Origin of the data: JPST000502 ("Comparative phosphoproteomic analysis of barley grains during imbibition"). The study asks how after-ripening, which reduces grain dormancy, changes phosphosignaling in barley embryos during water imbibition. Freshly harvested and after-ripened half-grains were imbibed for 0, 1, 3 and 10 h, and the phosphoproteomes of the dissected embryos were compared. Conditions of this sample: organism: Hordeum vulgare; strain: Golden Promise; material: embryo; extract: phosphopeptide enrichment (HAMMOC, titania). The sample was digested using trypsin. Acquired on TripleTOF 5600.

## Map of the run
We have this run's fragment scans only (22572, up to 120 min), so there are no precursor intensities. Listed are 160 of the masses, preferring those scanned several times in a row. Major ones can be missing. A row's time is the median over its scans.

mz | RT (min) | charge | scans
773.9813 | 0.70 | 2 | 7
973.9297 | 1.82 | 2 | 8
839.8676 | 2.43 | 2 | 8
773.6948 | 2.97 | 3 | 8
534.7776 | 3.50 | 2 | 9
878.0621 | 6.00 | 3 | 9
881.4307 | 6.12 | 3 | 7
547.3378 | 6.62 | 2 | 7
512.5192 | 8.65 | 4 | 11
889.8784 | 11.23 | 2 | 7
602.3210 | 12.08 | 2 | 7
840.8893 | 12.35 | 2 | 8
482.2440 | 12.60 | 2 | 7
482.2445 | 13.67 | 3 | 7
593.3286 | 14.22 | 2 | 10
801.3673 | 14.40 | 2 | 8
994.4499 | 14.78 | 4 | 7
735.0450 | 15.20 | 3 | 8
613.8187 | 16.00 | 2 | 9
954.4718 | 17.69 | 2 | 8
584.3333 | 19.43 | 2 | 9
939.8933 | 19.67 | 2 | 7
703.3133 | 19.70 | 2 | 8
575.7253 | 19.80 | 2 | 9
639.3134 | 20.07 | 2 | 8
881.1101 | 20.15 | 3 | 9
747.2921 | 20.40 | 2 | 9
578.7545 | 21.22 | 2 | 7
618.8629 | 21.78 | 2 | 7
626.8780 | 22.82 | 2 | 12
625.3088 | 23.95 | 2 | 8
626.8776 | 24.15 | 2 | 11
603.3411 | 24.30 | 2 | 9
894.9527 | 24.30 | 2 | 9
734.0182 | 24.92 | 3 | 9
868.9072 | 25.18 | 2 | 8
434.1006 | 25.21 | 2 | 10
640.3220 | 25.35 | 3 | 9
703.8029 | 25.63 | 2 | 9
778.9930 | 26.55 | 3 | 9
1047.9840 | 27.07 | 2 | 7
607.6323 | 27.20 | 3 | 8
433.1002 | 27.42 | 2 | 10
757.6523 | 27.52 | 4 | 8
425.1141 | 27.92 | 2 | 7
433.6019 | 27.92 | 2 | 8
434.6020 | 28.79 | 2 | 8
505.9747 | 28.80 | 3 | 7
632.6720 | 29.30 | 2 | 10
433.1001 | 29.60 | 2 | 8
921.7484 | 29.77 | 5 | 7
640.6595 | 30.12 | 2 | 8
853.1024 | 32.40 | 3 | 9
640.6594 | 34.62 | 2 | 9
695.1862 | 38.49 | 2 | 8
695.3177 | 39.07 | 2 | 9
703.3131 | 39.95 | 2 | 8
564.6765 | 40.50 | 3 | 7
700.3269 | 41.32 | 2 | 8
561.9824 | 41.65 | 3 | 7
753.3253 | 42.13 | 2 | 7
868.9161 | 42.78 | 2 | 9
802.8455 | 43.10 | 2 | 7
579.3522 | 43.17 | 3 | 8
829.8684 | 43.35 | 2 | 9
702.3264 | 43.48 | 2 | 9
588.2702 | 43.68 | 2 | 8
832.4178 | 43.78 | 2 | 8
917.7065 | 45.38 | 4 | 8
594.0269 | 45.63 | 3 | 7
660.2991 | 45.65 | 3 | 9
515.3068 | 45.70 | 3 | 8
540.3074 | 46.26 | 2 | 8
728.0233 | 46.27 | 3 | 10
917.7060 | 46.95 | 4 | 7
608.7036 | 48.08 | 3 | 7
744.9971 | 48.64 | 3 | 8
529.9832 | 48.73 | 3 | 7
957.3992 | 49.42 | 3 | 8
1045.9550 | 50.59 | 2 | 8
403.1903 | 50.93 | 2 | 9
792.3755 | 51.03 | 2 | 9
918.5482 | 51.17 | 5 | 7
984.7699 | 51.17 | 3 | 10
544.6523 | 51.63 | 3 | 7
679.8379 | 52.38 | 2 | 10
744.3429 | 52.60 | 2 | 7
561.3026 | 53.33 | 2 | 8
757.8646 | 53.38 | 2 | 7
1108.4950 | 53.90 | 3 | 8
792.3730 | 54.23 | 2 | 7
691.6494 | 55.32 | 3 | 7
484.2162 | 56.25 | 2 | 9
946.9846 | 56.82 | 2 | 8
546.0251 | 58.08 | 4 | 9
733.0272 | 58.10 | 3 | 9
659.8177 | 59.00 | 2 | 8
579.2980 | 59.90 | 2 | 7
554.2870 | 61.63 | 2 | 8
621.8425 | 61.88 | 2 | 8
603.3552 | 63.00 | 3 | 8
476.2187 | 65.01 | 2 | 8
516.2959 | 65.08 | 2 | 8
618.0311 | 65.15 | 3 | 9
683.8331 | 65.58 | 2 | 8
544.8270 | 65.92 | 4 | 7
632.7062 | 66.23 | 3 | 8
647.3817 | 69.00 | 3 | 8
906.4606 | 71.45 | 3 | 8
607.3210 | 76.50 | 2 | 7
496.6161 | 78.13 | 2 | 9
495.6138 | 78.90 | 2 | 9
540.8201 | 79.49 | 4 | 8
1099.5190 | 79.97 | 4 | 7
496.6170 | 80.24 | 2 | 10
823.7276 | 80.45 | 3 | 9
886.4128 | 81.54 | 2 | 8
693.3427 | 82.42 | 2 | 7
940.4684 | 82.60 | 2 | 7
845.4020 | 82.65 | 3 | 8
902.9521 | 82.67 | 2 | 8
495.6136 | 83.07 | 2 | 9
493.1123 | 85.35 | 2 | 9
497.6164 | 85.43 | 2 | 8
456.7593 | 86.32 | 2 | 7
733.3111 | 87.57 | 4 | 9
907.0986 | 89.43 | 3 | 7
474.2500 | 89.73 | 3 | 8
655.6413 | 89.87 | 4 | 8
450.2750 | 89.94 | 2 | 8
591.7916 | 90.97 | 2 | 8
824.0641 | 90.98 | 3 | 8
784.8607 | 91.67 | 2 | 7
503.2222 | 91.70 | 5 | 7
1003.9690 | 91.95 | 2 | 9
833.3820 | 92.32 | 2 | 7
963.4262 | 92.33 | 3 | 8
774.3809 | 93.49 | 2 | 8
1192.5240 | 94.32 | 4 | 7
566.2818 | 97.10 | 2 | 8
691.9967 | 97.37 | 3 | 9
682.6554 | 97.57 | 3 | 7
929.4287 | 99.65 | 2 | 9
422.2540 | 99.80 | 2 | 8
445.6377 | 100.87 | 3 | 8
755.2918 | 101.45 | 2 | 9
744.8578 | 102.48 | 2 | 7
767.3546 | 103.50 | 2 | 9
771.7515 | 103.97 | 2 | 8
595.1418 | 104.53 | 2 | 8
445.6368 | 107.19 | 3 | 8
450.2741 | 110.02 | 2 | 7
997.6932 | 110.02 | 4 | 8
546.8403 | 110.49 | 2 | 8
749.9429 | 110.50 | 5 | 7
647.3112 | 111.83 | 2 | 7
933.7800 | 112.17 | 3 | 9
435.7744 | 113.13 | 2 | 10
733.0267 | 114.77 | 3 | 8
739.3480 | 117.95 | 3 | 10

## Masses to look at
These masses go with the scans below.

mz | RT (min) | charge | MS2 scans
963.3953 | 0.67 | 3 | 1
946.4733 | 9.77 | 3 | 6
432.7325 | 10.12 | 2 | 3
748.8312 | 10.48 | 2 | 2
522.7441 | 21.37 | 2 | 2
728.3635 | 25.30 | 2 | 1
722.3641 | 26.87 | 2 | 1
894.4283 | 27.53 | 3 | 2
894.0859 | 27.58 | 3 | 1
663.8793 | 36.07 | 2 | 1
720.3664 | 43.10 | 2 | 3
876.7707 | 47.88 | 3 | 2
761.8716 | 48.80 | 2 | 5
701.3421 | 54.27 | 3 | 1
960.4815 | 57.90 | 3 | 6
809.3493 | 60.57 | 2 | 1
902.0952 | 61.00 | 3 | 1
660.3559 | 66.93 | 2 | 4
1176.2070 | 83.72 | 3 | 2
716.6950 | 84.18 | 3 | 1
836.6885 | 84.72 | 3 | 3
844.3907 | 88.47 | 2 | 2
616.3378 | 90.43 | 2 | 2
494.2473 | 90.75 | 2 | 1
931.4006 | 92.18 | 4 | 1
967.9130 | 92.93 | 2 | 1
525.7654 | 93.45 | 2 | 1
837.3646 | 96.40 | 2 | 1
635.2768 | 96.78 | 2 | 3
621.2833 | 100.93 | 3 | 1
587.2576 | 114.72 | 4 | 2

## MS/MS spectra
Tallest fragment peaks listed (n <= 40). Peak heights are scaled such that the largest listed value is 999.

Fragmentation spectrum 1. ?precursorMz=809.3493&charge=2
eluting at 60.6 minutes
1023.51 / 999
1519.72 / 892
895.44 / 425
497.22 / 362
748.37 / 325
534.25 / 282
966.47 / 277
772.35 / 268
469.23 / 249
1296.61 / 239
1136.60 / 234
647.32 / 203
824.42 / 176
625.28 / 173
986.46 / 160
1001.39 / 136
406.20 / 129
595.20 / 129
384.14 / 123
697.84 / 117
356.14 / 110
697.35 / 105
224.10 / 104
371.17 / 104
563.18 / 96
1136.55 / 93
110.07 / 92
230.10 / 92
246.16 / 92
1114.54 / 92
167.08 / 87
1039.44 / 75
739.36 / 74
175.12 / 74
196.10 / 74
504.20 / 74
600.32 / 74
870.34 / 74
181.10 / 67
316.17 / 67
Explained peaks:
y1+: 175.12
y2+: 246.16
y4+: 534.25
y5+: 647.32
y6+: 748.37
y7+: 895.44
y8+: 966.47
y9+: 1023.51
y10+: 1136.60
y11+: 1296.61
y12++: 697.35
b5+: 595.20
b3-H3PO4+: 224.10
b4-H3PO4+: 384.14
b5-H3PO4+: 497.22
b7-H3PO4+: 625.28
b8-H3PO4+: 772.35
b10-H3PO4+: 986.46
b11-H3PO4+: 1114.54
Ranked matches:
1. GS[Phospho]PC[Carbamidomethyl]IGAFTIQC[Carbamidomethyl]AR, probability 0.99

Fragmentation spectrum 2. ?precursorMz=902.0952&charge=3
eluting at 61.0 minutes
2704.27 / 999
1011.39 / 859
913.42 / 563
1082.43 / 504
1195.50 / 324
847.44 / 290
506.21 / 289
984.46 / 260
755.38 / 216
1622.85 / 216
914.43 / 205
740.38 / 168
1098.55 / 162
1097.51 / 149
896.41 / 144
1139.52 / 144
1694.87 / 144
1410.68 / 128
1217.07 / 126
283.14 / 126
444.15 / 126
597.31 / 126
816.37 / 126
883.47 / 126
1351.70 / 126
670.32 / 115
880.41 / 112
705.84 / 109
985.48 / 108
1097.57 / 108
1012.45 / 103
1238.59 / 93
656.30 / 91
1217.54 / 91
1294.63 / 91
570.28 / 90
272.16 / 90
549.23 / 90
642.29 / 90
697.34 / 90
Explained peaks:
y9+: 1011.39
y9++: 506.21
y10+: 1082.43
y11+: 1195.50
y13++: 697.34
y22++: 1217.07
b3+: 272.16
b7+: 740.38
b12++: 656.30
b13+: 1410.68
b13++: 705.84
b14++: 755.38
b15+: 1622.85
b16++: 847.44
y8-H3PO4+: 816.37
y9-H3PO4+: 913.42
y10-H3PO4+: 984.46
precursor-NH3+++: 896.41
precursor+: 2704.27
int(PGEC[Carbamidomethyl]): 444.15
int(PANWK): 597.31
Ranked matches:
1. VATPANWKPGEC[Carbamidomethyl]VVIAPGVS[Phospho]DEEAK, probability 0.90

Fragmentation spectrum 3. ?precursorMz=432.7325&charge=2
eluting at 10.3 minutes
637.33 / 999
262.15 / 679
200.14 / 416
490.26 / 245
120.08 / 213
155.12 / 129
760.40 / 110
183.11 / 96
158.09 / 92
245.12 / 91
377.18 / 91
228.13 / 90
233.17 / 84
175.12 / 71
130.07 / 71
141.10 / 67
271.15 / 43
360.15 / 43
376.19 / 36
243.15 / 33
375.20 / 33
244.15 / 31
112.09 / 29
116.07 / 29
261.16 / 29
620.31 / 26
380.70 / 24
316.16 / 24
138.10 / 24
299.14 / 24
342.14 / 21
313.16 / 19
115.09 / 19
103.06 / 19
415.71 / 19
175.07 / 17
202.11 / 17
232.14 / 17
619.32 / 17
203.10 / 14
Explained peaks:
y1+: 175.12
y2+: 262.15
y3+: 377.18
y4+: 490.26
y5+: 637.33
b2+: 228.13
b3+: 375.20
y1-NH3+: 158.09
y2-NH3+: 245.12
y3-NH3+: 360.15
y5-H2O+: 619.32
y5-NH3+: 620.31
a2+: 200.14
int(IF-CO): 233.17
int(IF): 261.16
int(FLD): 376.19
imm R-NH3: 112.09
imm F: 120.08
Ranked matches:
1. NIFLDSR, probability 0.98

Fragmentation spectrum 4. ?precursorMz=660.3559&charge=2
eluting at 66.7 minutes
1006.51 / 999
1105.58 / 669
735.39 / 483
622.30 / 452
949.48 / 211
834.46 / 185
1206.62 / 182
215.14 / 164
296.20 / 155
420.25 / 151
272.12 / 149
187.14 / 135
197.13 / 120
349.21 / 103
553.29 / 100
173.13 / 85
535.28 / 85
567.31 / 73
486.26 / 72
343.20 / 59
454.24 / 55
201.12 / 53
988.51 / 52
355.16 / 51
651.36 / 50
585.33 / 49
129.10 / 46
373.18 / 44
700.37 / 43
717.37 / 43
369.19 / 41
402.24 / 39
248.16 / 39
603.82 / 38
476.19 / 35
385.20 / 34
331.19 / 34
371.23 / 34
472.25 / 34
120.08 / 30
Explained peaks:
y2+: 248.16
y3+: 349.21
y4+: 420.25
y5+: 535.28
y6+: 622.30
y7+: 735.39
y8+: 834.46
y9+: 949.48
y10+: 1006.51
y11+: 1105.58
y11++: 553.29
y12+: 1206.62
y12++: 603.82
b2+: 215.14
b4+: 371.23
b5+: 486.26
b6+: 585.33
y1-H2O+: 129.10
y4-H2O+: 402.24
y7-H2O+: 717.37
y10-H2O+: 988.51
b2-H2O+: 197.13
b3-H2O+: 296.20
b6-H2O+: 567.31
a2+: 187.14
precursor-H2O++: 651.36
int(VGD): 272.12
Ranked matches:
1. ITVGDVLSDATTK, probability 0.99

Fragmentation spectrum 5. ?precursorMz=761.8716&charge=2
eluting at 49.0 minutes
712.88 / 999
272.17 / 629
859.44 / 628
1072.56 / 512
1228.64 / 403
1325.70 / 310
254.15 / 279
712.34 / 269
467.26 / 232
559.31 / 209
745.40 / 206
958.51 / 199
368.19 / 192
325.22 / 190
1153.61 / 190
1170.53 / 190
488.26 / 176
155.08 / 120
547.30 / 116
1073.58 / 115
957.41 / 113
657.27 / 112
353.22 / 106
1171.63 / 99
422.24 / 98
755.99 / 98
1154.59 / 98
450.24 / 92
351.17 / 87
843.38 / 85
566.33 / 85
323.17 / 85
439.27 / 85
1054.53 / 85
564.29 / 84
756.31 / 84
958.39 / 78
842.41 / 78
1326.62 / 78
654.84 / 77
Explained peaks:
y2+: 272.17
y5+: 657.27
y7+: 843.38
y8+: 957.41
y10+: 1170.53
y12+: 1326.62
y13++: 712.34
b3+: 254.15
b4+: 353.22
b5+: 467.26
b6+: 566.33
y4-H3PO4+: 488.26
y5-H3PO4+: 559.31
y7-H3PO4+: 745.40
y8-H3PO4+: 859.44
y9-H3PO4+: 958.51
y10-H3PO4+: 1072.56
y11-H3PO4+: 1171.63
y12-H3PO4+: 1228.64
y13-H3PO4+: 1325.70
b5-NH3+: 450.24
b12-H3PO4+: 1153.61
a4+: 325.22
a5+: 439.27
precursor-H3PO4++: 712.88
int(PG): 155.08
int(PGVN): 368.19
Ranked matches:
1. VPGVNVNSVAFS[Phospho]PR, probability 0.99

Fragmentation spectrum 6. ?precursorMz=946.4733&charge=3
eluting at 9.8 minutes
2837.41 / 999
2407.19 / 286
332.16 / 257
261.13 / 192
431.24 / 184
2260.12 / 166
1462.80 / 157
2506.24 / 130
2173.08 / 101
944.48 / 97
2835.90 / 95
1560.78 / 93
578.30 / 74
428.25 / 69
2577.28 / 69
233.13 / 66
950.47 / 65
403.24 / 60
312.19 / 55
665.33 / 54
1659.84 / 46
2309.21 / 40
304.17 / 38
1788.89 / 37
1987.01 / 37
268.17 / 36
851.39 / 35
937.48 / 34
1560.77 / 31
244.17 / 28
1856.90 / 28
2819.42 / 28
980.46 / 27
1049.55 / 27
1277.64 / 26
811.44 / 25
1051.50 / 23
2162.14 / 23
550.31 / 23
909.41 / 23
Explained peaks:
y2+: 244.17
y4+: 428.25
y8+: 909.41
y9+: 980.46
y10+: 1051.50
y15+: 1560.78
y16+: 1659.84
y17+: 1788.89
y18++: 944.48
y19+: 1987.01
y21+: 2173.08
y22+: 2260.12
y23+: 2407.19
y24+: 2506.24
y25+: 2577.28
b2+: 261.13
b3+: 332.16
b4+: 431.24
b5+: 578.30
b6+: 665.33
b8+: 851.39
b9+: 950.47
b10+: 1049.55
b12+: 1277.64
y8-H3PO4+: 811.44
y15-H3PO4+: 1462.80
y22-H3PO4+: 2162.14
y23-H3PO4+: 2309.21
a2+: 233.13
a3+: 304.17
a4+: 403.24
a5+: 550.31
precursor+: 2837.41
Ranked matches:
1. M[Oxidation]LAVFSGEVVEVPAELVAAGSRT[Phospho]PSPK, probability 0.65
2. M[Oxidation]LAVFSGEVVEVPAELVAAGS[Phospho]RTPSPK, probability 0.25
3. M[Oxidation]LAVFSGEVVEVPAELVAAGSRTPS[Phospho]PK, probability 0.05
These differ only in where the modification sits.

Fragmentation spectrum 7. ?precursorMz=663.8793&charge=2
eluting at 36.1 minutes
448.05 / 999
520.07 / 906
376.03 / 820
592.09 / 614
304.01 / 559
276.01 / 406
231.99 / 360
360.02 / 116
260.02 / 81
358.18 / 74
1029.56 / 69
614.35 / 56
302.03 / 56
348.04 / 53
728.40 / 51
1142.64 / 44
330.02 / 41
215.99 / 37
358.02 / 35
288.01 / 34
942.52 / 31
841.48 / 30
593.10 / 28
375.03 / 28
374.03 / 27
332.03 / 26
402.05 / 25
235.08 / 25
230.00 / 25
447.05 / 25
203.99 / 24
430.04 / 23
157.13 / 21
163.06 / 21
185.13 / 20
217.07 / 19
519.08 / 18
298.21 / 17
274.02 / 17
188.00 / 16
Explained peaks:
y5+: 614.35
y6+: 728.40
y7+: 841.48
y8+: 942.52
y9+: 1029.56
y10+: 1142.64
b2+: 185.13
b3+: 298.21
a2+: 157.13
Ranked matches:
1. AILSTINPELQK, probability 0.90

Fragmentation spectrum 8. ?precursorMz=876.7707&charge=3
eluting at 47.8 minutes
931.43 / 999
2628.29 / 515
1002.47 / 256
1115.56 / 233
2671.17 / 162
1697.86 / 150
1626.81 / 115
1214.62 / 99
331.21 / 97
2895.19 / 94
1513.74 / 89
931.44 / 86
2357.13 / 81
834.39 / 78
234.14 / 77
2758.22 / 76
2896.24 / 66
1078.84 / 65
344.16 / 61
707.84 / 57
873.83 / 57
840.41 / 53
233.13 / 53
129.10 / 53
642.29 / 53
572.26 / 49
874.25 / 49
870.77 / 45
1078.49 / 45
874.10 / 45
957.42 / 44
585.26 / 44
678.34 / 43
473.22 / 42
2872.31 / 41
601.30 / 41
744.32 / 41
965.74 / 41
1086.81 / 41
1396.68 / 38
Explained peaks:
y8+: 834.39
y9+: 931.44
y10+: 1002.47
y11+: 1115.56
y12+: 1214.62
y22+: 2357.13
b13++: 707.84
b14+: 1513.74
b15+: 1626.81
b16+: 1697.86
y1-H2O+: 129.10
b13-H2O+: 1396.68
precursor-H2O+++: 870.77
precursor+: 2628.29
int(PGEC[Carbamidomethyl]VV): 642.29
Ranked matches:
1. VATPANW[Trp->Kynurenin]KPGEC[Carbamidomethyl]VVIAPGVSDEEAK, probability 0.35

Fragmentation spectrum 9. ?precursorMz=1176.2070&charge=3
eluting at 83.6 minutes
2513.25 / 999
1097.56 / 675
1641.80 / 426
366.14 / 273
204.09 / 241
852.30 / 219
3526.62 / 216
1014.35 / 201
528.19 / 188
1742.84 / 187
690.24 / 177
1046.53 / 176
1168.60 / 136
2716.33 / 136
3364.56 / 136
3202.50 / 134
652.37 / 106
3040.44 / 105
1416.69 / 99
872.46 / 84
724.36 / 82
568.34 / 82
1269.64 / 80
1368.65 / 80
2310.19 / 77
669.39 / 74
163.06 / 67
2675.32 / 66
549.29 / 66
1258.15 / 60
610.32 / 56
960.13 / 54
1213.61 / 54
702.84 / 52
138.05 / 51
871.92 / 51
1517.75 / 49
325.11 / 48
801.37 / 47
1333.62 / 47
Explained peaks:
y5+: 610.32
y6+: 724.36
y9+: 1097.56
y9++: 549.29
y10+: 1168.60
y11+: 1269.64
y15+: 1641.80
y16+: 1742.84
y16++: 871.92
b6+: 568.34
b7+: 669.39
b13+: 1213.61
b7-NH3+: 652.37
HexNAc fragment oxonium: 138.05
HexNAc oxonium: 204.09
HexHexNAc oxonium: 366.14
Hex2HexNAc oxonium: 528.19
Y3+++: 960.13
Y0+: 2310.19
Y1+: 2513.25
Y2+: 2716.33
Y4+: 3040.44
Y5+: 3202.50
precursor+: 3526.62
Ranked matches:
1. VAVAN[Glycan:HexNAc2Hex5]ITPGSMTAPYLNTQSFK, probability 0.90

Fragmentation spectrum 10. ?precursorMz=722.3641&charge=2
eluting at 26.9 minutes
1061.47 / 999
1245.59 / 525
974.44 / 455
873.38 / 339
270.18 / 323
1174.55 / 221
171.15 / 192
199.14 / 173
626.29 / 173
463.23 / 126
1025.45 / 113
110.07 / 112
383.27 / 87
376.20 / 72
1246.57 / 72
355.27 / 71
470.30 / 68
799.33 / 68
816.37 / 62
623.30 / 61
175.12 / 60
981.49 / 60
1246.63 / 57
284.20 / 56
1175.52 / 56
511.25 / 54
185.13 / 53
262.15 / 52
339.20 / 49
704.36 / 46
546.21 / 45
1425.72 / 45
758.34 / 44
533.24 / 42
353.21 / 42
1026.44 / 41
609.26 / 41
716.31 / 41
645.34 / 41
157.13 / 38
Explained peaks:
y1+: 175.12
y2+: 262.15
y4+: 376.20
y5+: 463.23
y6+: 626.29
y7+: 816.37
y8+: 873.38
y9+: 974.44
y10+: 1061.47
y11+: 1174.55
y12+: 1245.59
y12++: 623.30
b2+: 199.14
b3+: 270.18
b4+: 383.27
b5+: 470.30
b9+: 981.49
y6-NH3+: 609.26
y7-NH3+: 799.33
a2+: 171.15
a4+: 355.27
int(AL): 185.13
Ranked matches:
1. VVALSTGW[Trp->Kynurenin]YSGGSR, probability 0.90

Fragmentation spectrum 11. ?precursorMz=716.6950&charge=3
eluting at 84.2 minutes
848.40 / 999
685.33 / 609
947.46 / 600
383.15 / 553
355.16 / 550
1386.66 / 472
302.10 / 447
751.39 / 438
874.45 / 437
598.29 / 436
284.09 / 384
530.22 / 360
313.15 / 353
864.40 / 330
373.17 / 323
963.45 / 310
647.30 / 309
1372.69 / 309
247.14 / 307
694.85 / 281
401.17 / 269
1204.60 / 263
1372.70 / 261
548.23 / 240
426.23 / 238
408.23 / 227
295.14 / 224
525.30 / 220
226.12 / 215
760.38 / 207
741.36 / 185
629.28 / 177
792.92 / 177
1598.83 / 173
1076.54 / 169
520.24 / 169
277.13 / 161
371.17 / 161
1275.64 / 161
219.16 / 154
Explained peaks:
y5+: 598.29
y6+: 685.33
y7+: 848.40
y8+: 947.46
y11+: 1204.60
y12+: 1275.64
y13++: 694.85
y14++: 751.39
y16++: 874.45
b3+: 302.10
b4+: 401.17
b5+: 548.23
b6+: 647.30
b7+: 760.38
b3-H2O+: 284.09
b4-H2O+: 383.15
b5-H2O+: 530.22
b6-H2O+: 629.28
a4+: 373.17
int(VF): 247.14
Ranked matches:
1. EGDVFVIP[Oxidation]AGSIVYSANTHR, probability 0.90

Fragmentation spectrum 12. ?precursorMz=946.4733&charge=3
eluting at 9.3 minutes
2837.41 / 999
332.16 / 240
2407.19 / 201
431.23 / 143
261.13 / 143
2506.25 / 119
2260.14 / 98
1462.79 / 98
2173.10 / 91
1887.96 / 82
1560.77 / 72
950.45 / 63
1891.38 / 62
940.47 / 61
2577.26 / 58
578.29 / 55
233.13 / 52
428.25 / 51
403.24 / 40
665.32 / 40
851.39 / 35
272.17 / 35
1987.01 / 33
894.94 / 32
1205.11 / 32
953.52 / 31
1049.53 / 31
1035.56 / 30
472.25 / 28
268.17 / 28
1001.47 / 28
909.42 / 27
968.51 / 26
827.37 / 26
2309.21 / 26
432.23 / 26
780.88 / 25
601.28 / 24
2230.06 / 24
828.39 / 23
Explained peaks:
y4+: 428.25
y8+: 909.42
y15+: 1560.77
y15++: 780.88
y17++: 894.94
y18+: 1887.96
y19+: 1987.01
y21+: 2173.10
y22+: 2260.14
y23+: 2407.19
y24+: 2506.25
y25+: 2577.26
b2+: 261.13
b3+: 332.16
b4+: 431.23
b5+: 578.29
b6+: 665.32
b8+: 851.39
b9+: 950.45
b10+: 1049.53
y10-H3PO4+: 953.52
y15-H3PO4+: 1462.79
y23-H3PO4+: 2309.21
b24-H3PO4++: 1205.11
a2+: 233.13
a4+: 403.24
precursor-H2O+++: 940.47
precursor+: 2837.41
Ranked matches:
1. M[Oxidation]LAVFSGEVVEVPAELVAAGSRT[Phospho]PSPK, probability 0.65
2. M[Oxidation]LAVFSGEVVEVPAELVAAGS[Phospho]RTPSPK, probability 0.25
3. M[Oxidation]LAVFSGEVVEVPAELVAAGSRTPS[Phospho]PK, probability 0.05
These differ only in where the modification sits.

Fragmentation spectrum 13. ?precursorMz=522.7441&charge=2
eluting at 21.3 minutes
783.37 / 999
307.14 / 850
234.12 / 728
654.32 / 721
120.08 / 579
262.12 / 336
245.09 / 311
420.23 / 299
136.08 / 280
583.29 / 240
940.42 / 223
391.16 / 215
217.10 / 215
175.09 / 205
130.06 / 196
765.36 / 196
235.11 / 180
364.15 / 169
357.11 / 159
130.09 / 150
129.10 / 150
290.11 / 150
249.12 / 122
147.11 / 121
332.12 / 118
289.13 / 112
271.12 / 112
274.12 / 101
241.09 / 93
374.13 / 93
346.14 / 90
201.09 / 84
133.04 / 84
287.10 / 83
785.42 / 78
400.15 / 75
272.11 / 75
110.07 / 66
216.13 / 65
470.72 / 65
Explained peaks:
y1+: 147.11
y2+: 307.14
y3+: 420.23
y4+: 583.29
y5+: 654.32
y6+: 783.37
b2+: 262.12
b3+: 391.16
y1-NH3+: 130.09
y2-H2O+: 289.13
y2-NH3+: 290.11
y6-H2O+: 765.36
b2-NH3+: 245.09
b3-NH3+: 374.13
a2+: 234.12
int(EA): 201.09
int(AY): 235.11
int(IC[Carbamidomethyl]): 274.12
int(EAY): 364.15
imm F: 120.08
imm C(cam): 133.04
imm Y: 136.08
Ranked matches:
1. NFEAYIC[Carbamidomethyl]K, probability 0.99

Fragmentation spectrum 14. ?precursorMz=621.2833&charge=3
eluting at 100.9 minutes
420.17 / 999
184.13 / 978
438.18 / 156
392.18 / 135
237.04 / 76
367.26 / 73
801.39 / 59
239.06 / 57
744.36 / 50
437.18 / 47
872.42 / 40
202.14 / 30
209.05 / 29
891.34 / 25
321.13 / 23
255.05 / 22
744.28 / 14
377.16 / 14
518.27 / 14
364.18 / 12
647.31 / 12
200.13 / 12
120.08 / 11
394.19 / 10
Explained peaks:
y4+: 518.27
y5+: 647.31
y6+: 744.36
y7+: 801.39
y8+: 872.42
b7+: 744.28
b8+: 891.34
y6-NH3++: 364.18
imm F: 120.08
Ranked matches:
1. AQDQDEGFVAGPEQQSR, probability 0.90

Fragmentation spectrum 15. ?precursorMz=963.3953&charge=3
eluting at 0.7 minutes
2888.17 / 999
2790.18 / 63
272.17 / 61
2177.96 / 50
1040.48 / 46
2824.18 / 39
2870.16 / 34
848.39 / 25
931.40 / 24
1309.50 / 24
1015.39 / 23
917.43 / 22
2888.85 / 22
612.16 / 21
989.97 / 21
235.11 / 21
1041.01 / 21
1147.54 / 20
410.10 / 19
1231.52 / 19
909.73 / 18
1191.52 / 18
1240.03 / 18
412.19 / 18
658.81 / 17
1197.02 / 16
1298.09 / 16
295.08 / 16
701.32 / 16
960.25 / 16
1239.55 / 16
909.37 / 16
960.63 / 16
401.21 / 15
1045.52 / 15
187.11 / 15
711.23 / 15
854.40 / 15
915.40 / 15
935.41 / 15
Explained peaks:
y2+: 272.17
y3+: 401.21
y6+: 701.32
y7+: 848.39
y8+: 1015.39
y19+: 2177.96
y22++: 1240.03
b2+: 295.08
b3+: 410.10
b5+: 612.16
b6+: 711.23
y11-H3PO4++: 658.81
y18-H3PO4++: 989.97
y19-H3PO4++: 1040.48
y21-H3PO4++: 1147.54
y22-NH3++: 1231.52
precursor+: 2888.17
Ranked matches:
1. M[Oxidation]M[Oxidation]DSDVTSGQGAFDRKDS[Phospho]FGNEEPR, probability 0.80
2. M[Oxidation]M[Oxidation]DSDVTS[Phospho]GQGAFDRKDSFGNEEPR, probability 0.10
These differ only in where the modification sits.

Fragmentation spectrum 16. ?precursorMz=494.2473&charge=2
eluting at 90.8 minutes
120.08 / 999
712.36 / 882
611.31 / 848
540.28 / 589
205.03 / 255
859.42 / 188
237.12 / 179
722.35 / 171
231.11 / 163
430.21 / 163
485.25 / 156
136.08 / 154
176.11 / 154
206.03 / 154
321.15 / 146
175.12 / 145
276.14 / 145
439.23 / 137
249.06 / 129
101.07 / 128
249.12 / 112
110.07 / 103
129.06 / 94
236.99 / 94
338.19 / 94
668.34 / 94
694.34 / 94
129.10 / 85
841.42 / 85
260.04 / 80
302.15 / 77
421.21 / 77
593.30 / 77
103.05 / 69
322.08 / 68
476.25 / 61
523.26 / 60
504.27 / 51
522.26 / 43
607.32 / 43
Explained peaks:
y1+: 175.12
y2+: 338.19
y3+: 439.23
y4+: 540.28
y5+: 611.31
y6+: 712.36
y7+: 859.42
y7++: 430.21
b2+: 129.06
b3+: 276.14
y2-NH3+: 321.15
y3-H2O+: 421.21
y4-H2O+: 522.26
y4-NH3+: 523.26
y5-H2O+: 593.30
y6-H2O+: 694.34
y7-H2O+: 841.42
a2+: 101.07
precursor-H2O++: 485.25
int(FT-H2O): 231.11
int(FT): 249.12
imm F: 120.08
Ranked matches:
1. GAFTATTYR, probability 0.99

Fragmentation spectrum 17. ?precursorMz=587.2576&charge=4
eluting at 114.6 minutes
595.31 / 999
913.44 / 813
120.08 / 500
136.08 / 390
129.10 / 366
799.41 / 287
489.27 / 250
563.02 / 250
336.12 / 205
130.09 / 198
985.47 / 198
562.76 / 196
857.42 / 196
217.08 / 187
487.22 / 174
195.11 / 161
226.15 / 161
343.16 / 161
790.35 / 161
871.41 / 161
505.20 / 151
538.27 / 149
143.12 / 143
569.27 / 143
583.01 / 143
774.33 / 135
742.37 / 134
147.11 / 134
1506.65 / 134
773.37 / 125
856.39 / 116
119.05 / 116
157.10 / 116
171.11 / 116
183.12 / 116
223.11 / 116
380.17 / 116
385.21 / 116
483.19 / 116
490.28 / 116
Explained peaks:
y1+: 147.11
y4+: 538.27
y5+: 595.31
y6+: 742.37
y7+: 799.41
y9+: 913.44
b2+: 226.15
b3++: 157.10
b10++: 487.22
y1-H2O+: 129.10
y1-NH3+: 130.09
b17-H3PO4+: 1506.65
precursor-H3PO4++++: 562.76
precursor-NH3++++: 583.01
imm F: 120.08
imm Y: 136.08
Ranked matches:
1. KPSGGS[Phospho]HGGKDESEGGGFGDYLK, probability 0.35
2. KPSGGSHGGKDES[Phospho]EGGGFGDYLK, probability 0.30
3. KPS[Phospho]GGSHGGKDESEGGGFGDYLK, probability 0.25
These differ only in where the modification sits.

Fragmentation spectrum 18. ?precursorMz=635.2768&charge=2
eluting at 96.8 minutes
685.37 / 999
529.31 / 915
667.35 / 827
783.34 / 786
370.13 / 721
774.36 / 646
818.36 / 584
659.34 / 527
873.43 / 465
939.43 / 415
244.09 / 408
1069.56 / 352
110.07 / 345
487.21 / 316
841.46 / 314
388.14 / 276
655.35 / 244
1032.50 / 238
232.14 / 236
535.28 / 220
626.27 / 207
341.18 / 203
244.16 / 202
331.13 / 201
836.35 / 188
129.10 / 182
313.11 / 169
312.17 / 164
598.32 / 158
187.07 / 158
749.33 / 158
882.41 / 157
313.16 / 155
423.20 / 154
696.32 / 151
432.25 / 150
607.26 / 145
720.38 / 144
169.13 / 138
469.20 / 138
Explained peaks:
y2+: 232.14
y4+: 432.25
y5+: 529.31
y6+: 696.32
y7+: 783.34
y8+: 882.41
y9+: 939.43
b2+: 187.07
b3+: 244.09
b4+: 331.13
b5+: 388.14
b6+: 487.21
y6-H3PO4+: 598.32
y7-H3PO4+: 685.37
y9-H3PO4+: 841.46
b5-H2O+: 370.13
b6-H2O+: 469.20
precursor-H2O++: 626.27
Ranked matches:
1. [Acetyl]-SGGSGVSS[Phospho]PSLGR, probability 0.98

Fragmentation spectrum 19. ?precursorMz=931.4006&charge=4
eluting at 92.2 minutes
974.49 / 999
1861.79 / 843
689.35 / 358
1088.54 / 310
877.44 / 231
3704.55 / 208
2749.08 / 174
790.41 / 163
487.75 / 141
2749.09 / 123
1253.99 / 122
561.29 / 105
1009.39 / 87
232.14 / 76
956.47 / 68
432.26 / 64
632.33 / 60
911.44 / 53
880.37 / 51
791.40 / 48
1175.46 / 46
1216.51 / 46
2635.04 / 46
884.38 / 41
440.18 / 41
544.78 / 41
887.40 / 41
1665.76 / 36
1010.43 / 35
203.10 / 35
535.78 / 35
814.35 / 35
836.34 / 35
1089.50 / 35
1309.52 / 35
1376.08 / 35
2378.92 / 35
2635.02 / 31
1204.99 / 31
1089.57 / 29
Explained peaks:
y2+: 232.14
y4+: 432.26
y5+: 561.29
y6+: 632.33
y7+: 689.35
y8+: 790.41
y9+: 877.44
y10+: 974.49
y10++: 487.75
y11+: 1088.54
y11++: 544.78
b2+: 203.10
b8+: 880.37
b9+: 1009.39
b23+: 2378.92
b24++: 1253.99
b24+++: 836.34
b25+: 2635.04
b26+: 2749.09
y10-H2O+: 956.47
b9-H3PO4+: 911.44
b11-H3PO4+: 1175.46
b24-H3PO4++: 1204.99
b25-NH3++: 1309.52
precursor++: 1861.79
Ranked matches:
1. TTDAS[Phospho]PAREPS[Phospho]PSNPAHAGASSEQQNPSTGAETVGR, probability 0.70
2. TTDAS[Phospho]PAREPSPSNPAHAGAS[Phospho]SEQQNPSTGAETVGR, probability 0.05
3. TTDAS[Phospho]PAREPSPSNPAHAGASS[Phospho]EQQNPSTGAETVGR, probability 0.05
These differ only in where the modification sits.

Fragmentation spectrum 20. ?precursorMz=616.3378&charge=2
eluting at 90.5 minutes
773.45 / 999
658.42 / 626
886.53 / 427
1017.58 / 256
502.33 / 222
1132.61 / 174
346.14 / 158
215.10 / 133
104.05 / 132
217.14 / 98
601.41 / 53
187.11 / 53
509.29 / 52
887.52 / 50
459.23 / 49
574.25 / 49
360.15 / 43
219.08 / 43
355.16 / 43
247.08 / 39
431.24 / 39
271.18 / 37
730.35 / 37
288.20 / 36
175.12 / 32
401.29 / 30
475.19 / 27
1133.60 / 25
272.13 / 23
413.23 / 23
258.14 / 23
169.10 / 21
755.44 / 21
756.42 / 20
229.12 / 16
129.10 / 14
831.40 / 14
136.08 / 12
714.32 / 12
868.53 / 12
Explained peaks:
y1+: 175.12
y2+: 288.20
y3+: 401.29
y4+: 502.33
y5+: 601.41
y6+: 658.42
y7+: 773.45
y8+: 886.53
y9+: 1017.58
y9++: 509.29
y10+: 1132.61
b2+: 215.10
b3+: 346.14
b4+: 459.23
b5+: 574.25
b7+: 730.35
b8+: 831.40
y2-NH3+: 271.18
y7-H2O+: 755.44
y7-NH3+: 756.42
y8-H2O+: 868.53
a2+: 187.11
int(DM-CO): 219.08
int(DM): 247.08
int(GVT): 258.14
int(DGV): 272.13
imm M: 104.05
Ranked matches:
1. VDMLDGVTILR, probability 0.99

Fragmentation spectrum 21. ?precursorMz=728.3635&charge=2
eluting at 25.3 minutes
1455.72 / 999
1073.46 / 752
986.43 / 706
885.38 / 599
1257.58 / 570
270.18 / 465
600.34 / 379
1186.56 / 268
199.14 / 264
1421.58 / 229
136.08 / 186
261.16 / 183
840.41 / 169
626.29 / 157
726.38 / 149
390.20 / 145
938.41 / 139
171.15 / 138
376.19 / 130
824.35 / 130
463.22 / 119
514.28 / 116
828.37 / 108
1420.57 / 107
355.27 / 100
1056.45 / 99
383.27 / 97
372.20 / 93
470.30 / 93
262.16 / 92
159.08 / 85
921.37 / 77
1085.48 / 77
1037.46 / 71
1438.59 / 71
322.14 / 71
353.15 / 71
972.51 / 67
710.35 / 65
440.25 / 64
Compared with scan 10, the neutral mass is about 12.00 Da heavier. The peaks in common include scan 10's b3+, b4+, b5+, y2+, y4+, y5+ and y6+. Moved by the same mass: scan 10's y7+ to 828.37, y8+ to 885.38, y9+ to 986.43, y10+ to 1073.46, y11+ to 1186.56.
Explained peaks:
y2+: 262.16
y4+: 376.19
y5+: 463.22
y6+: 626.29
y7+: 828.37
y8+: 885.38
y9+: 986.43
y10+: 1073.46
y11+: 1186.56
y12+: 1257.58
b3+: 270.18
b4+: 383.27
b5+: 470.30
y10-NH3+: 1056.45
a2+: 171.15
a4+: 355.27
precursor+: 1455.72
int(TG): 159.08
imm Y: 136.08
Ranked matches:
1. VVALSTGW[Oxidation]YSGGSR, probability 0.90

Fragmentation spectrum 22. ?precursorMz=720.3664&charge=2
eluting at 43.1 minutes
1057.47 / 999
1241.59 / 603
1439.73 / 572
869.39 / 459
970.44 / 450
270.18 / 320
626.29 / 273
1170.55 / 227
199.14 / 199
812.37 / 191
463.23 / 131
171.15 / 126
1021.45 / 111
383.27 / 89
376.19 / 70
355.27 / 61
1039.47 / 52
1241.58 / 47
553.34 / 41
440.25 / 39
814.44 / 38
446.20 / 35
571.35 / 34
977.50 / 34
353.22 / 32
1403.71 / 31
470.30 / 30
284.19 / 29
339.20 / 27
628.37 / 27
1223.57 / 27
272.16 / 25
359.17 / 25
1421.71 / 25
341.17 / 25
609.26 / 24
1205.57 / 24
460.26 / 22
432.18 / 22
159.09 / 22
Against scan 10, this peptide measures about 4.00 Da lighter. Recurring here: that scan's b2+, b3+, b4+, b5+, y4+, y5+ and y6+. Moved by the same mass: scan 10's b9+ to 977.50, y7+ to 812.37, y8+ to 869.39, y9+ to 970.44, y10+ to 1057.47.
Explained peaks:
y4+: 376.19
y5+: 463.23
y6+: 626.29
y7+: 812.37
y8+: 869.39
y9+: 970.44
y10+: 1057.47
y11+: 1170.55
y12+: 1241.59
b2+: 199.14
b3+: 270.18
b4+: 383.27
b5+: 470.30
b6+: 571.35
b7+: 628.37
b8+: 814.44
b9+: 977.50
y4-NH3+: 359.17
y5-NH3+: 446.20
y6-NH3+: 609.26
y10-H2O+: 1039.47
y12-H2O+: 1223.57
b6-H2O+: 553.34
a2+: 171.15
precursor+: 1439.73
int(STGW): 432.18
imm W: 159.09
Ranked matches:
1. VVALSTGWYSGGSR, probability 0.99

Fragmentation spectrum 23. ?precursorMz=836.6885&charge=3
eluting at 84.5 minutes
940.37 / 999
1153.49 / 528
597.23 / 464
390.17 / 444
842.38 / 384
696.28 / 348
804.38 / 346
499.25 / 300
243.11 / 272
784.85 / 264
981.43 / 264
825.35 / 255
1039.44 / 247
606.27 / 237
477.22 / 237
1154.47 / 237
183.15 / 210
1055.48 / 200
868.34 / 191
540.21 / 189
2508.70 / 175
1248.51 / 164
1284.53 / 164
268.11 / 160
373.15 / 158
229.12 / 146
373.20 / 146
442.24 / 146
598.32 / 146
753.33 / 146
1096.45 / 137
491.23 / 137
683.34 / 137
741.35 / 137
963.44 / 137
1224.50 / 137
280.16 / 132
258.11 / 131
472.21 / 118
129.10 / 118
Explained peaks:
y3+: 373.20
y4+: 540.21
y5+: 597.23
y6+: 696.28
y7+: 825.35
y8+: 940.37
y9+: 1039.44
y10+: 1153.49
y11+: 1224.50
b2+: 243.11
b3+: 390.17
b4+: 477.22
b6+: 753.33
b7+: 868.34
b8+: 981.43
b9+: 1096.45
b11+: 1284.53
y1-H2O+: 129.10
y5-H3PO4+: 499.25
y6-H3PO4+: 598.32
y8-H3PO4+: 842.38
y10-H3PO4+: 1055.48
b3-NH3+: 373.15
b5-H2O+: 606.27
b8-H2O+: 963.44
int(DI): 229.12
Ranked matches:
1. NQFSFEDIDSTANVDEVGS[Phospho]PEK, probability 0.99

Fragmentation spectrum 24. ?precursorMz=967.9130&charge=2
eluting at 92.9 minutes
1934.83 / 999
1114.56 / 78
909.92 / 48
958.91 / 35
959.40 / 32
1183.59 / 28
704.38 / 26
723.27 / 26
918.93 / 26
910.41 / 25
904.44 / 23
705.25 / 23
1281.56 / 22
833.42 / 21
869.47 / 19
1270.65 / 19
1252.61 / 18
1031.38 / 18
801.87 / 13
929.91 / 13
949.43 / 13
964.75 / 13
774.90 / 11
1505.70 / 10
Explained peaks:
y7+: 704.38
y8+: 833.42
y9+: 904.44
y11+: 1114.56
y12+: 1281.56
y14+: 1505.70
y17++: 910.41
b9+: 1031.38
y12-H3PO4+: 1183.59
y13-H3PO4+: 1270.65
b7-H3PO4+: 723.27
precursor-H3PO4++: 918.93
precursor-H2O++: 958.91
precursor-NH3++: 959.40
precursor+: 1934.83
Ranked matches:
1. DAQDHSS[Phospho]PLAESNGSLAR, probability 0.70
2. DAQDHS[Phospho]SPLAESNGSLAR, probability 0.20
These differ only in where the modification sits.

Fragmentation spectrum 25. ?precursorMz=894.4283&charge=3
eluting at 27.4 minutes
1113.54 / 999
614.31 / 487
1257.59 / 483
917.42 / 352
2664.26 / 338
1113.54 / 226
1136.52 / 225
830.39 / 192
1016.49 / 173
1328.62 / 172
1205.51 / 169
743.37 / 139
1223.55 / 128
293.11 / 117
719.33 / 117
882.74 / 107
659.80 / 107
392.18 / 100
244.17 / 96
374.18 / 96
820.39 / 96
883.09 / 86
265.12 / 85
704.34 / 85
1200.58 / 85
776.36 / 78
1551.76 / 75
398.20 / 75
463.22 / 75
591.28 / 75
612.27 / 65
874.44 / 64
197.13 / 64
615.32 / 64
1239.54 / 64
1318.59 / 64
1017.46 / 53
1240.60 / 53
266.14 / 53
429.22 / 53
Explained peaks:
y2+: 244.17
y6+: 614.31
y7+: 743.37
b2+: 293.11
b3+: 392.18
b4+: 463.22
b5+: 591.28
b6+: 719.33
b7+: 820.39
b10+: 1136.52
b11+: 1223.55
b11-H2O+: 1205.51
b12-H2O+: 1318.59
a2+: 265.12
Ranked matches:
1. EYVAQQTC[Carbamidomethyl]GVSIAGSPVSTEPGDTPK selected as M+3, probability 0.90

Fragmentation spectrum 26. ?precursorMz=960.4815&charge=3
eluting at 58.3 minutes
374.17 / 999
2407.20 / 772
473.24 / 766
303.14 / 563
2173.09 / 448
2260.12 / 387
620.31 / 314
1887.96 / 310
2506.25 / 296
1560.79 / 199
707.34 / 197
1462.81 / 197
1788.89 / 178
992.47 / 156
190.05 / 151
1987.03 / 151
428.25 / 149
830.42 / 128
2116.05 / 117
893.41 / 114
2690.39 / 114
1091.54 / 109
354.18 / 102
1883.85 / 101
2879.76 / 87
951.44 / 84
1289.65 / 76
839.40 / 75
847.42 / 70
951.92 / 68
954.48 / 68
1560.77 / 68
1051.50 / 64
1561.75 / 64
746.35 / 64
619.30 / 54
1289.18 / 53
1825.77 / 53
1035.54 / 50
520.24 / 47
Explained peaks:
y4+: 428.25
y10+: 1051.50
y15+: 1560.79
y16++: 830.42
y17+: 1788.89
y18+: 1887.96
y19+: 1987.03
y20+: 2116.05
y21+: 2173.09
y22+: 2260.12
y23+: 2407.20
y24+: 2506.25
y26+: 2690.39
b1+: 190.05
b2+: 303.14
b3+: 374.17
b4+: 473.24
b5+: 620.31
b6+: 707.34
b8+: 893.41
b9+: 992.47
b10+: 1091.54
y15-H3PO4+: 1462.81
b7-H2O+: 746.35
precursor-H2O+++: 954.48
Ranked matches:
1. [Acetyl]-M[Oxidation]LAVFSGEVVEVPAELVAAGSRT[Phospho]PSPK, probability 0.65
2. [Acetyl]-M[Oxidation]LAVFSGEVVEVPAELVAAGS[Phospho]RTPSPK, probability 0.30
These differ only in where the modification sits.

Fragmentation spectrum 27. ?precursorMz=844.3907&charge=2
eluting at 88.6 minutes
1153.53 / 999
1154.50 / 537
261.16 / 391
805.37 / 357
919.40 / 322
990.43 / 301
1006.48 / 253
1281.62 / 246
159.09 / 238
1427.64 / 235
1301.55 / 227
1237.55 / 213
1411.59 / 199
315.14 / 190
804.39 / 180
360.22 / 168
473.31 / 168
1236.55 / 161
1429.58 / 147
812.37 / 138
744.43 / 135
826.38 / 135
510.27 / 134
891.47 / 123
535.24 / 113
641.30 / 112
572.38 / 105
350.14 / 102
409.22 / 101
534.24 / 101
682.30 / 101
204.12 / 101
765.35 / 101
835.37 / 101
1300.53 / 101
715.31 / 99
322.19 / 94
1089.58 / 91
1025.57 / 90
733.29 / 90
Explained peaks:
y3+: 261.16
y4+: 360.22
y5+: 473.31
y6+: 572.38
y8+: 744.43
y9+: 891.47
y10+: 1006.48
y12+: 1281.62
y12++: 641.30
b4+: 535.24
b5+: 682.30
b12+: 1427.64
imm W: 159.09
Ranked matches:
1. GYWQFDM[Oxidation]GDVLVGGK, probability 0.99
Likely co-fragmented peptide: SAVQM[Oxidation]YADYMTSFR, 2+, precursor 843.37. Ions: y2+ 322.19, y3+ 409.22, y4+ 510.27, y7+ 919.40, y10+ 1300.53

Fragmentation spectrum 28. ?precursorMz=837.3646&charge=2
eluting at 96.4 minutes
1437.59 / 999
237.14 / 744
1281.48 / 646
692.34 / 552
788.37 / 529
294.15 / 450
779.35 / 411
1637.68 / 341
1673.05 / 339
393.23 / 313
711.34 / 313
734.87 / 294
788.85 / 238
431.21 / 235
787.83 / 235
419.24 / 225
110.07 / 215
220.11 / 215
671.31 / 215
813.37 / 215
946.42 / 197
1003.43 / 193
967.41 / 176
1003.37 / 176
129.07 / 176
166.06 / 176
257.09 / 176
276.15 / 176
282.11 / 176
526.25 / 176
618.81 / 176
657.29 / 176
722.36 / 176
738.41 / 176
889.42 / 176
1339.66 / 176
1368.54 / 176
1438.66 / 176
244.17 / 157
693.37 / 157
Explained peaks:
y2+: 244.17
y9+: 1003.43
y11+: 1281.48
y13+: 1437.59
y14++: 787.83
b2+: 237.14
b3+: 294.15
b4+: 393.23
b6+: 671.31
precursor-H3PO4++: 788.37
Ranked matches:
1. VHGVYDGSSPY[Phospho]STPK, probability 0.55
2. VHGVYDGSS[Phospho]PYSTPK, probability 0.15
3. VHGVYDGSSPYST[Phospho]PK, probability 0.05
4. VHGVYDGS[Phospho]SPYSTPK, probability 0.05
These differ only in where the modification sits.

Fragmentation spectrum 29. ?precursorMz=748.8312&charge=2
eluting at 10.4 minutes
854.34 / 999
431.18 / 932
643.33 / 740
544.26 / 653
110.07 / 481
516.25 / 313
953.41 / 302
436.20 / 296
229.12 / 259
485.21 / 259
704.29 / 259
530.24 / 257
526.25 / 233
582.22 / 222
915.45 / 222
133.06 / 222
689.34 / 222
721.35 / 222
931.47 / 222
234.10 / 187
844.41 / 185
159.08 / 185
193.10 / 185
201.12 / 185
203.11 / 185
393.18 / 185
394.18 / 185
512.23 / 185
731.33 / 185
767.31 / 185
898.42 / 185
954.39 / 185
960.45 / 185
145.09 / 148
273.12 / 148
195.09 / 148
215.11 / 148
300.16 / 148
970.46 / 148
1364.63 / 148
Explained peaks:
y1+: 133.06
y5+: 582.22
y7+: 767.31
y8+: 854.34
y9+: 953.41
b4+: 431.18
b5+: 544.26
b6+: 643.33
b8+: 844.41
b9+: 915.45
b13+: 1364.63
b5-H2O+: 526.25
b9-NH3+: 898.42
int(AS): 159.08
int(DI): 229.12
int(SNA): 273.12
Ranked matches:
1. SDIDIVSNASC[Carbamidomethyl]TTN, probability 0.70
2. SDLDIVSNASC[Carbamidomethyl]TTN, probability 0.15
Mass alone cannot separate the I and L versions.

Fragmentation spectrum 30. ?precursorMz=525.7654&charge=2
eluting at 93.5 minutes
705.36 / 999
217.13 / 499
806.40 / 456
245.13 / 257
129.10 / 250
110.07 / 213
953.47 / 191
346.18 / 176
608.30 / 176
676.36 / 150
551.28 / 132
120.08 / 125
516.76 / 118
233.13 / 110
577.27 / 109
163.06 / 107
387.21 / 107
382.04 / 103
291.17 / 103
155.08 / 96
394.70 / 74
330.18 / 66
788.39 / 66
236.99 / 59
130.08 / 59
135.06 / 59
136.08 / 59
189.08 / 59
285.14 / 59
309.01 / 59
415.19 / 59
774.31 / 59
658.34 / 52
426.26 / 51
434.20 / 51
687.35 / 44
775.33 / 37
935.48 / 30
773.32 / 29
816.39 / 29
Explained peaks:
y3+: 291.17
y5+: 551.28
y6+: 608.30
y7+: 705.36
y8+: 806.40
y9+: 953.47
b2+: 245.13
b3+: 346.18
y7-H2O+: 687.35
y8-H2O+: 788.39
y8-H2O++: 394.70
y9-H2O+: 935.48
a2+: 217.13
precursor-H2O++: 516.76
int(PG): 155.08
int(PGPY): 415.19
imm Y: 136.08
Ranked matches:
1. PFTPGPYSGK, probability 0.99

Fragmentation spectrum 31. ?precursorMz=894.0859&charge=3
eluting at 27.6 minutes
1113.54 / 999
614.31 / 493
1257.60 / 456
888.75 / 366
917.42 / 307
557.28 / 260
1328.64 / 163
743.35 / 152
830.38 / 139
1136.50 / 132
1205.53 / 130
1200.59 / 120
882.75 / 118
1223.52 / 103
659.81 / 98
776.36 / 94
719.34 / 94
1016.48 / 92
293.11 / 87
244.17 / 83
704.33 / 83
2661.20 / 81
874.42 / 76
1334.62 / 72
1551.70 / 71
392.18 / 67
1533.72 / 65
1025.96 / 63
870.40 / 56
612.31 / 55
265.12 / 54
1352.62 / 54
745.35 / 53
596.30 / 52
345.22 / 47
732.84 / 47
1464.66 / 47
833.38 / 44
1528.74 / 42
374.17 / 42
Explained peaks:
y2+: 244.17
y3+: 345.22
y6+: 614.31
y7+: 743.35
b2+: 293.11
b3+: 392.18
b6+: 719.34
b10+: 1136.50
b11+: 1223.52
b14+: 1464.66
b15+: 1551.70
y6-H2O+: 596.30
b3-H2O+: 374.17
b11-H2O+: 1205.53
b15-H2O+: 1533.72
a2+: 265.12
Ranked matches:
1. EYVAQQTC[Carbamidomethyl]GVSIAGSPVSTEPGDTPK selected as M+2, probability 0.90

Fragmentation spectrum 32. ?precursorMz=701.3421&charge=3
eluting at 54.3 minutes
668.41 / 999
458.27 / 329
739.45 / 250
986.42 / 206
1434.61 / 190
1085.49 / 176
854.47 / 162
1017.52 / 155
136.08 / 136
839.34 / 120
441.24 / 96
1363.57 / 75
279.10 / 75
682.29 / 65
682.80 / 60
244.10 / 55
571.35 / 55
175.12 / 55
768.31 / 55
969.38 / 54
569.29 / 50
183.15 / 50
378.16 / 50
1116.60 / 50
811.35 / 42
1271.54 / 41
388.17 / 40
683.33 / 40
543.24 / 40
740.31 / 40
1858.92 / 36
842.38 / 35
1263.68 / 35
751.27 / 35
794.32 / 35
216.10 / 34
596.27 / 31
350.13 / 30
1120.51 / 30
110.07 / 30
Explained peaks:
y1+: 175.12
y4+: 458.27
y5+: 571.35
y6+: 668.41
y7+: 739.45
y8+: 854.47
y9+: 1017.52
y10+: 1116.60
y11+: 1263.68
y16+: 1858.92
b2+: 244.10
b6+: 768.31
b7+: 839.34
b8+: 986.42
b9+: 1085.49
b9++: 543.24
b11+: 1363.57
b11++: 682.29
b12+: 1434.61
y4-NH3+: 441.24
b6-NH3+: 751.27
b8-NH3+: 969.38
a2+: 216.10
a6+: 740.31
a7+: 811.35
int(YDA): 350.13
imm H: 110.07
imm Y: 136.08
Ranked matches:
1. NEC[Carbamidomethyl]INHAFVYDAPLPVSR, probability 0.99

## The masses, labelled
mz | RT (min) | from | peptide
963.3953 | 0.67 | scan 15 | M[Oxidation]M[Oxidation]DSDVTSGQGAFDRKDS[Phospho]FGNEEPR (site uncertain)
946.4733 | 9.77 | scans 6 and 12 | M[Oxidation]LAVFSGEVVEVPAELVAAGSRT[Phospho]PSPK (site uncertain)
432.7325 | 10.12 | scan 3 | NIFLDSR
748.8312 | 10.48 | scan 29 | SDIDIVSNASC[Carbamidomethyl]TTN (I or L uncertain)
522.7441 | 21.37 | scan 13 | NFEAYIC[Carbamidomethyl]K
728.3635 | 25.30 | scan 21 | VVALSTGW[Oxidation]YSGGSR
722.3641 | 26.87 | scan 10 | VVALSTGW[Trp->Kynurenin]YSGGSR
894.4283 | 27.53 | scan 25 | EYVAQQTC[Carbamidomethyl]GVSIAGSPVSTEPGDTPK selected as M+3
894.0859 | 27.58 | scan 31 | EYVAQQTC[Carbamidomethyl]GVSIAGSPVSTEPGDTPK selected as M+2
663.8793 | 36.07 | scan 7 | AILSTINPELQK
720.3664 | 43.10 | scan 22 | VVALSTGWYSGGSR
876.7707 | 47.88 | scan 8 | VATPANW[Trp->Kynurenin]KPGEC[Carbamidomethyl]VVIAPGVSDEEAK (only a guess)
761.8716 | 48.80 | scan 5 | VPGVNVNSVAFS[Phospho]PR
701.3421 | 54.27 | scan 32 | NEC[Carbamidomethyl]INHAFVYDAPLPVSR
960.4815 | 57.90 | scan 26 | [Acetyl]-M[Oxidation]LAVFSGEVVEVPAELVAAGSRT[Phospho]PSPK (site uncertain)
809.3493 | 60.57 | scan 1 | GS[Phospho]PC[Carbamidomethyl]IGAFTIQC[Carbamidomethyl]AR
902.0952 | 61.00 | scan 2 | VATPANWKPGEC[Carbamidomethyl]VVIAPGVS[Phospho]DEEAK
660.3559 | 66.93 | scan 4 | ITVGDVLSDATTK
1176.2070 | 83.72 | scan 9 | VAVAN[Glycan:HexNAc2Hex5]ITPGSMTAPYLNTQSFK
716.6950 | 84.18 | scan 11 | EGDVFVIP[Oxidation]AGSIVYSANTHR
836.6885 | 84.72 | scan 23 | NQFSFEDIDSTANVDEVGS[Phospho]PEK
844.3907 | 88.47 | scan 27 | GYWQFDM[Oxidation]GDVLVGGK
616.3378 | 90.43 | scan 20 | VDMLDGVTILR
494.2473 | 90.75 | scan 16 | GAFTATTYR
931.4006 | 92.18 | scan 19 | TTDAS[Phospho]PAREPS[Phospho]PSNPAHAGASSEQQNPSTGAETVGR (uncertain)
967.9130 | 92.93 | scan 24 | DAQDHSS[Phospho]PLAESNGSLAR (site uncertain)
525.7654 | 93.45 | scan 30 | PFTPGPYSGK
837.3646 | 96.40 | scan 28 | VHGVYDGSSPY[Phospho]STPK (site uncertain)
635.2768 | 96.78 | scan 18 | [Acetyl]-SGGSGVSS[Phospho]PSLGR
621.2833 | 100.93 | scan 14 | AQDQDEGFVAGPEQQSR
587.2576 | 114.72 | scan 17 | KPSGGS[Phospho]HGGKDESEGGGFGDYLK (site uncertain)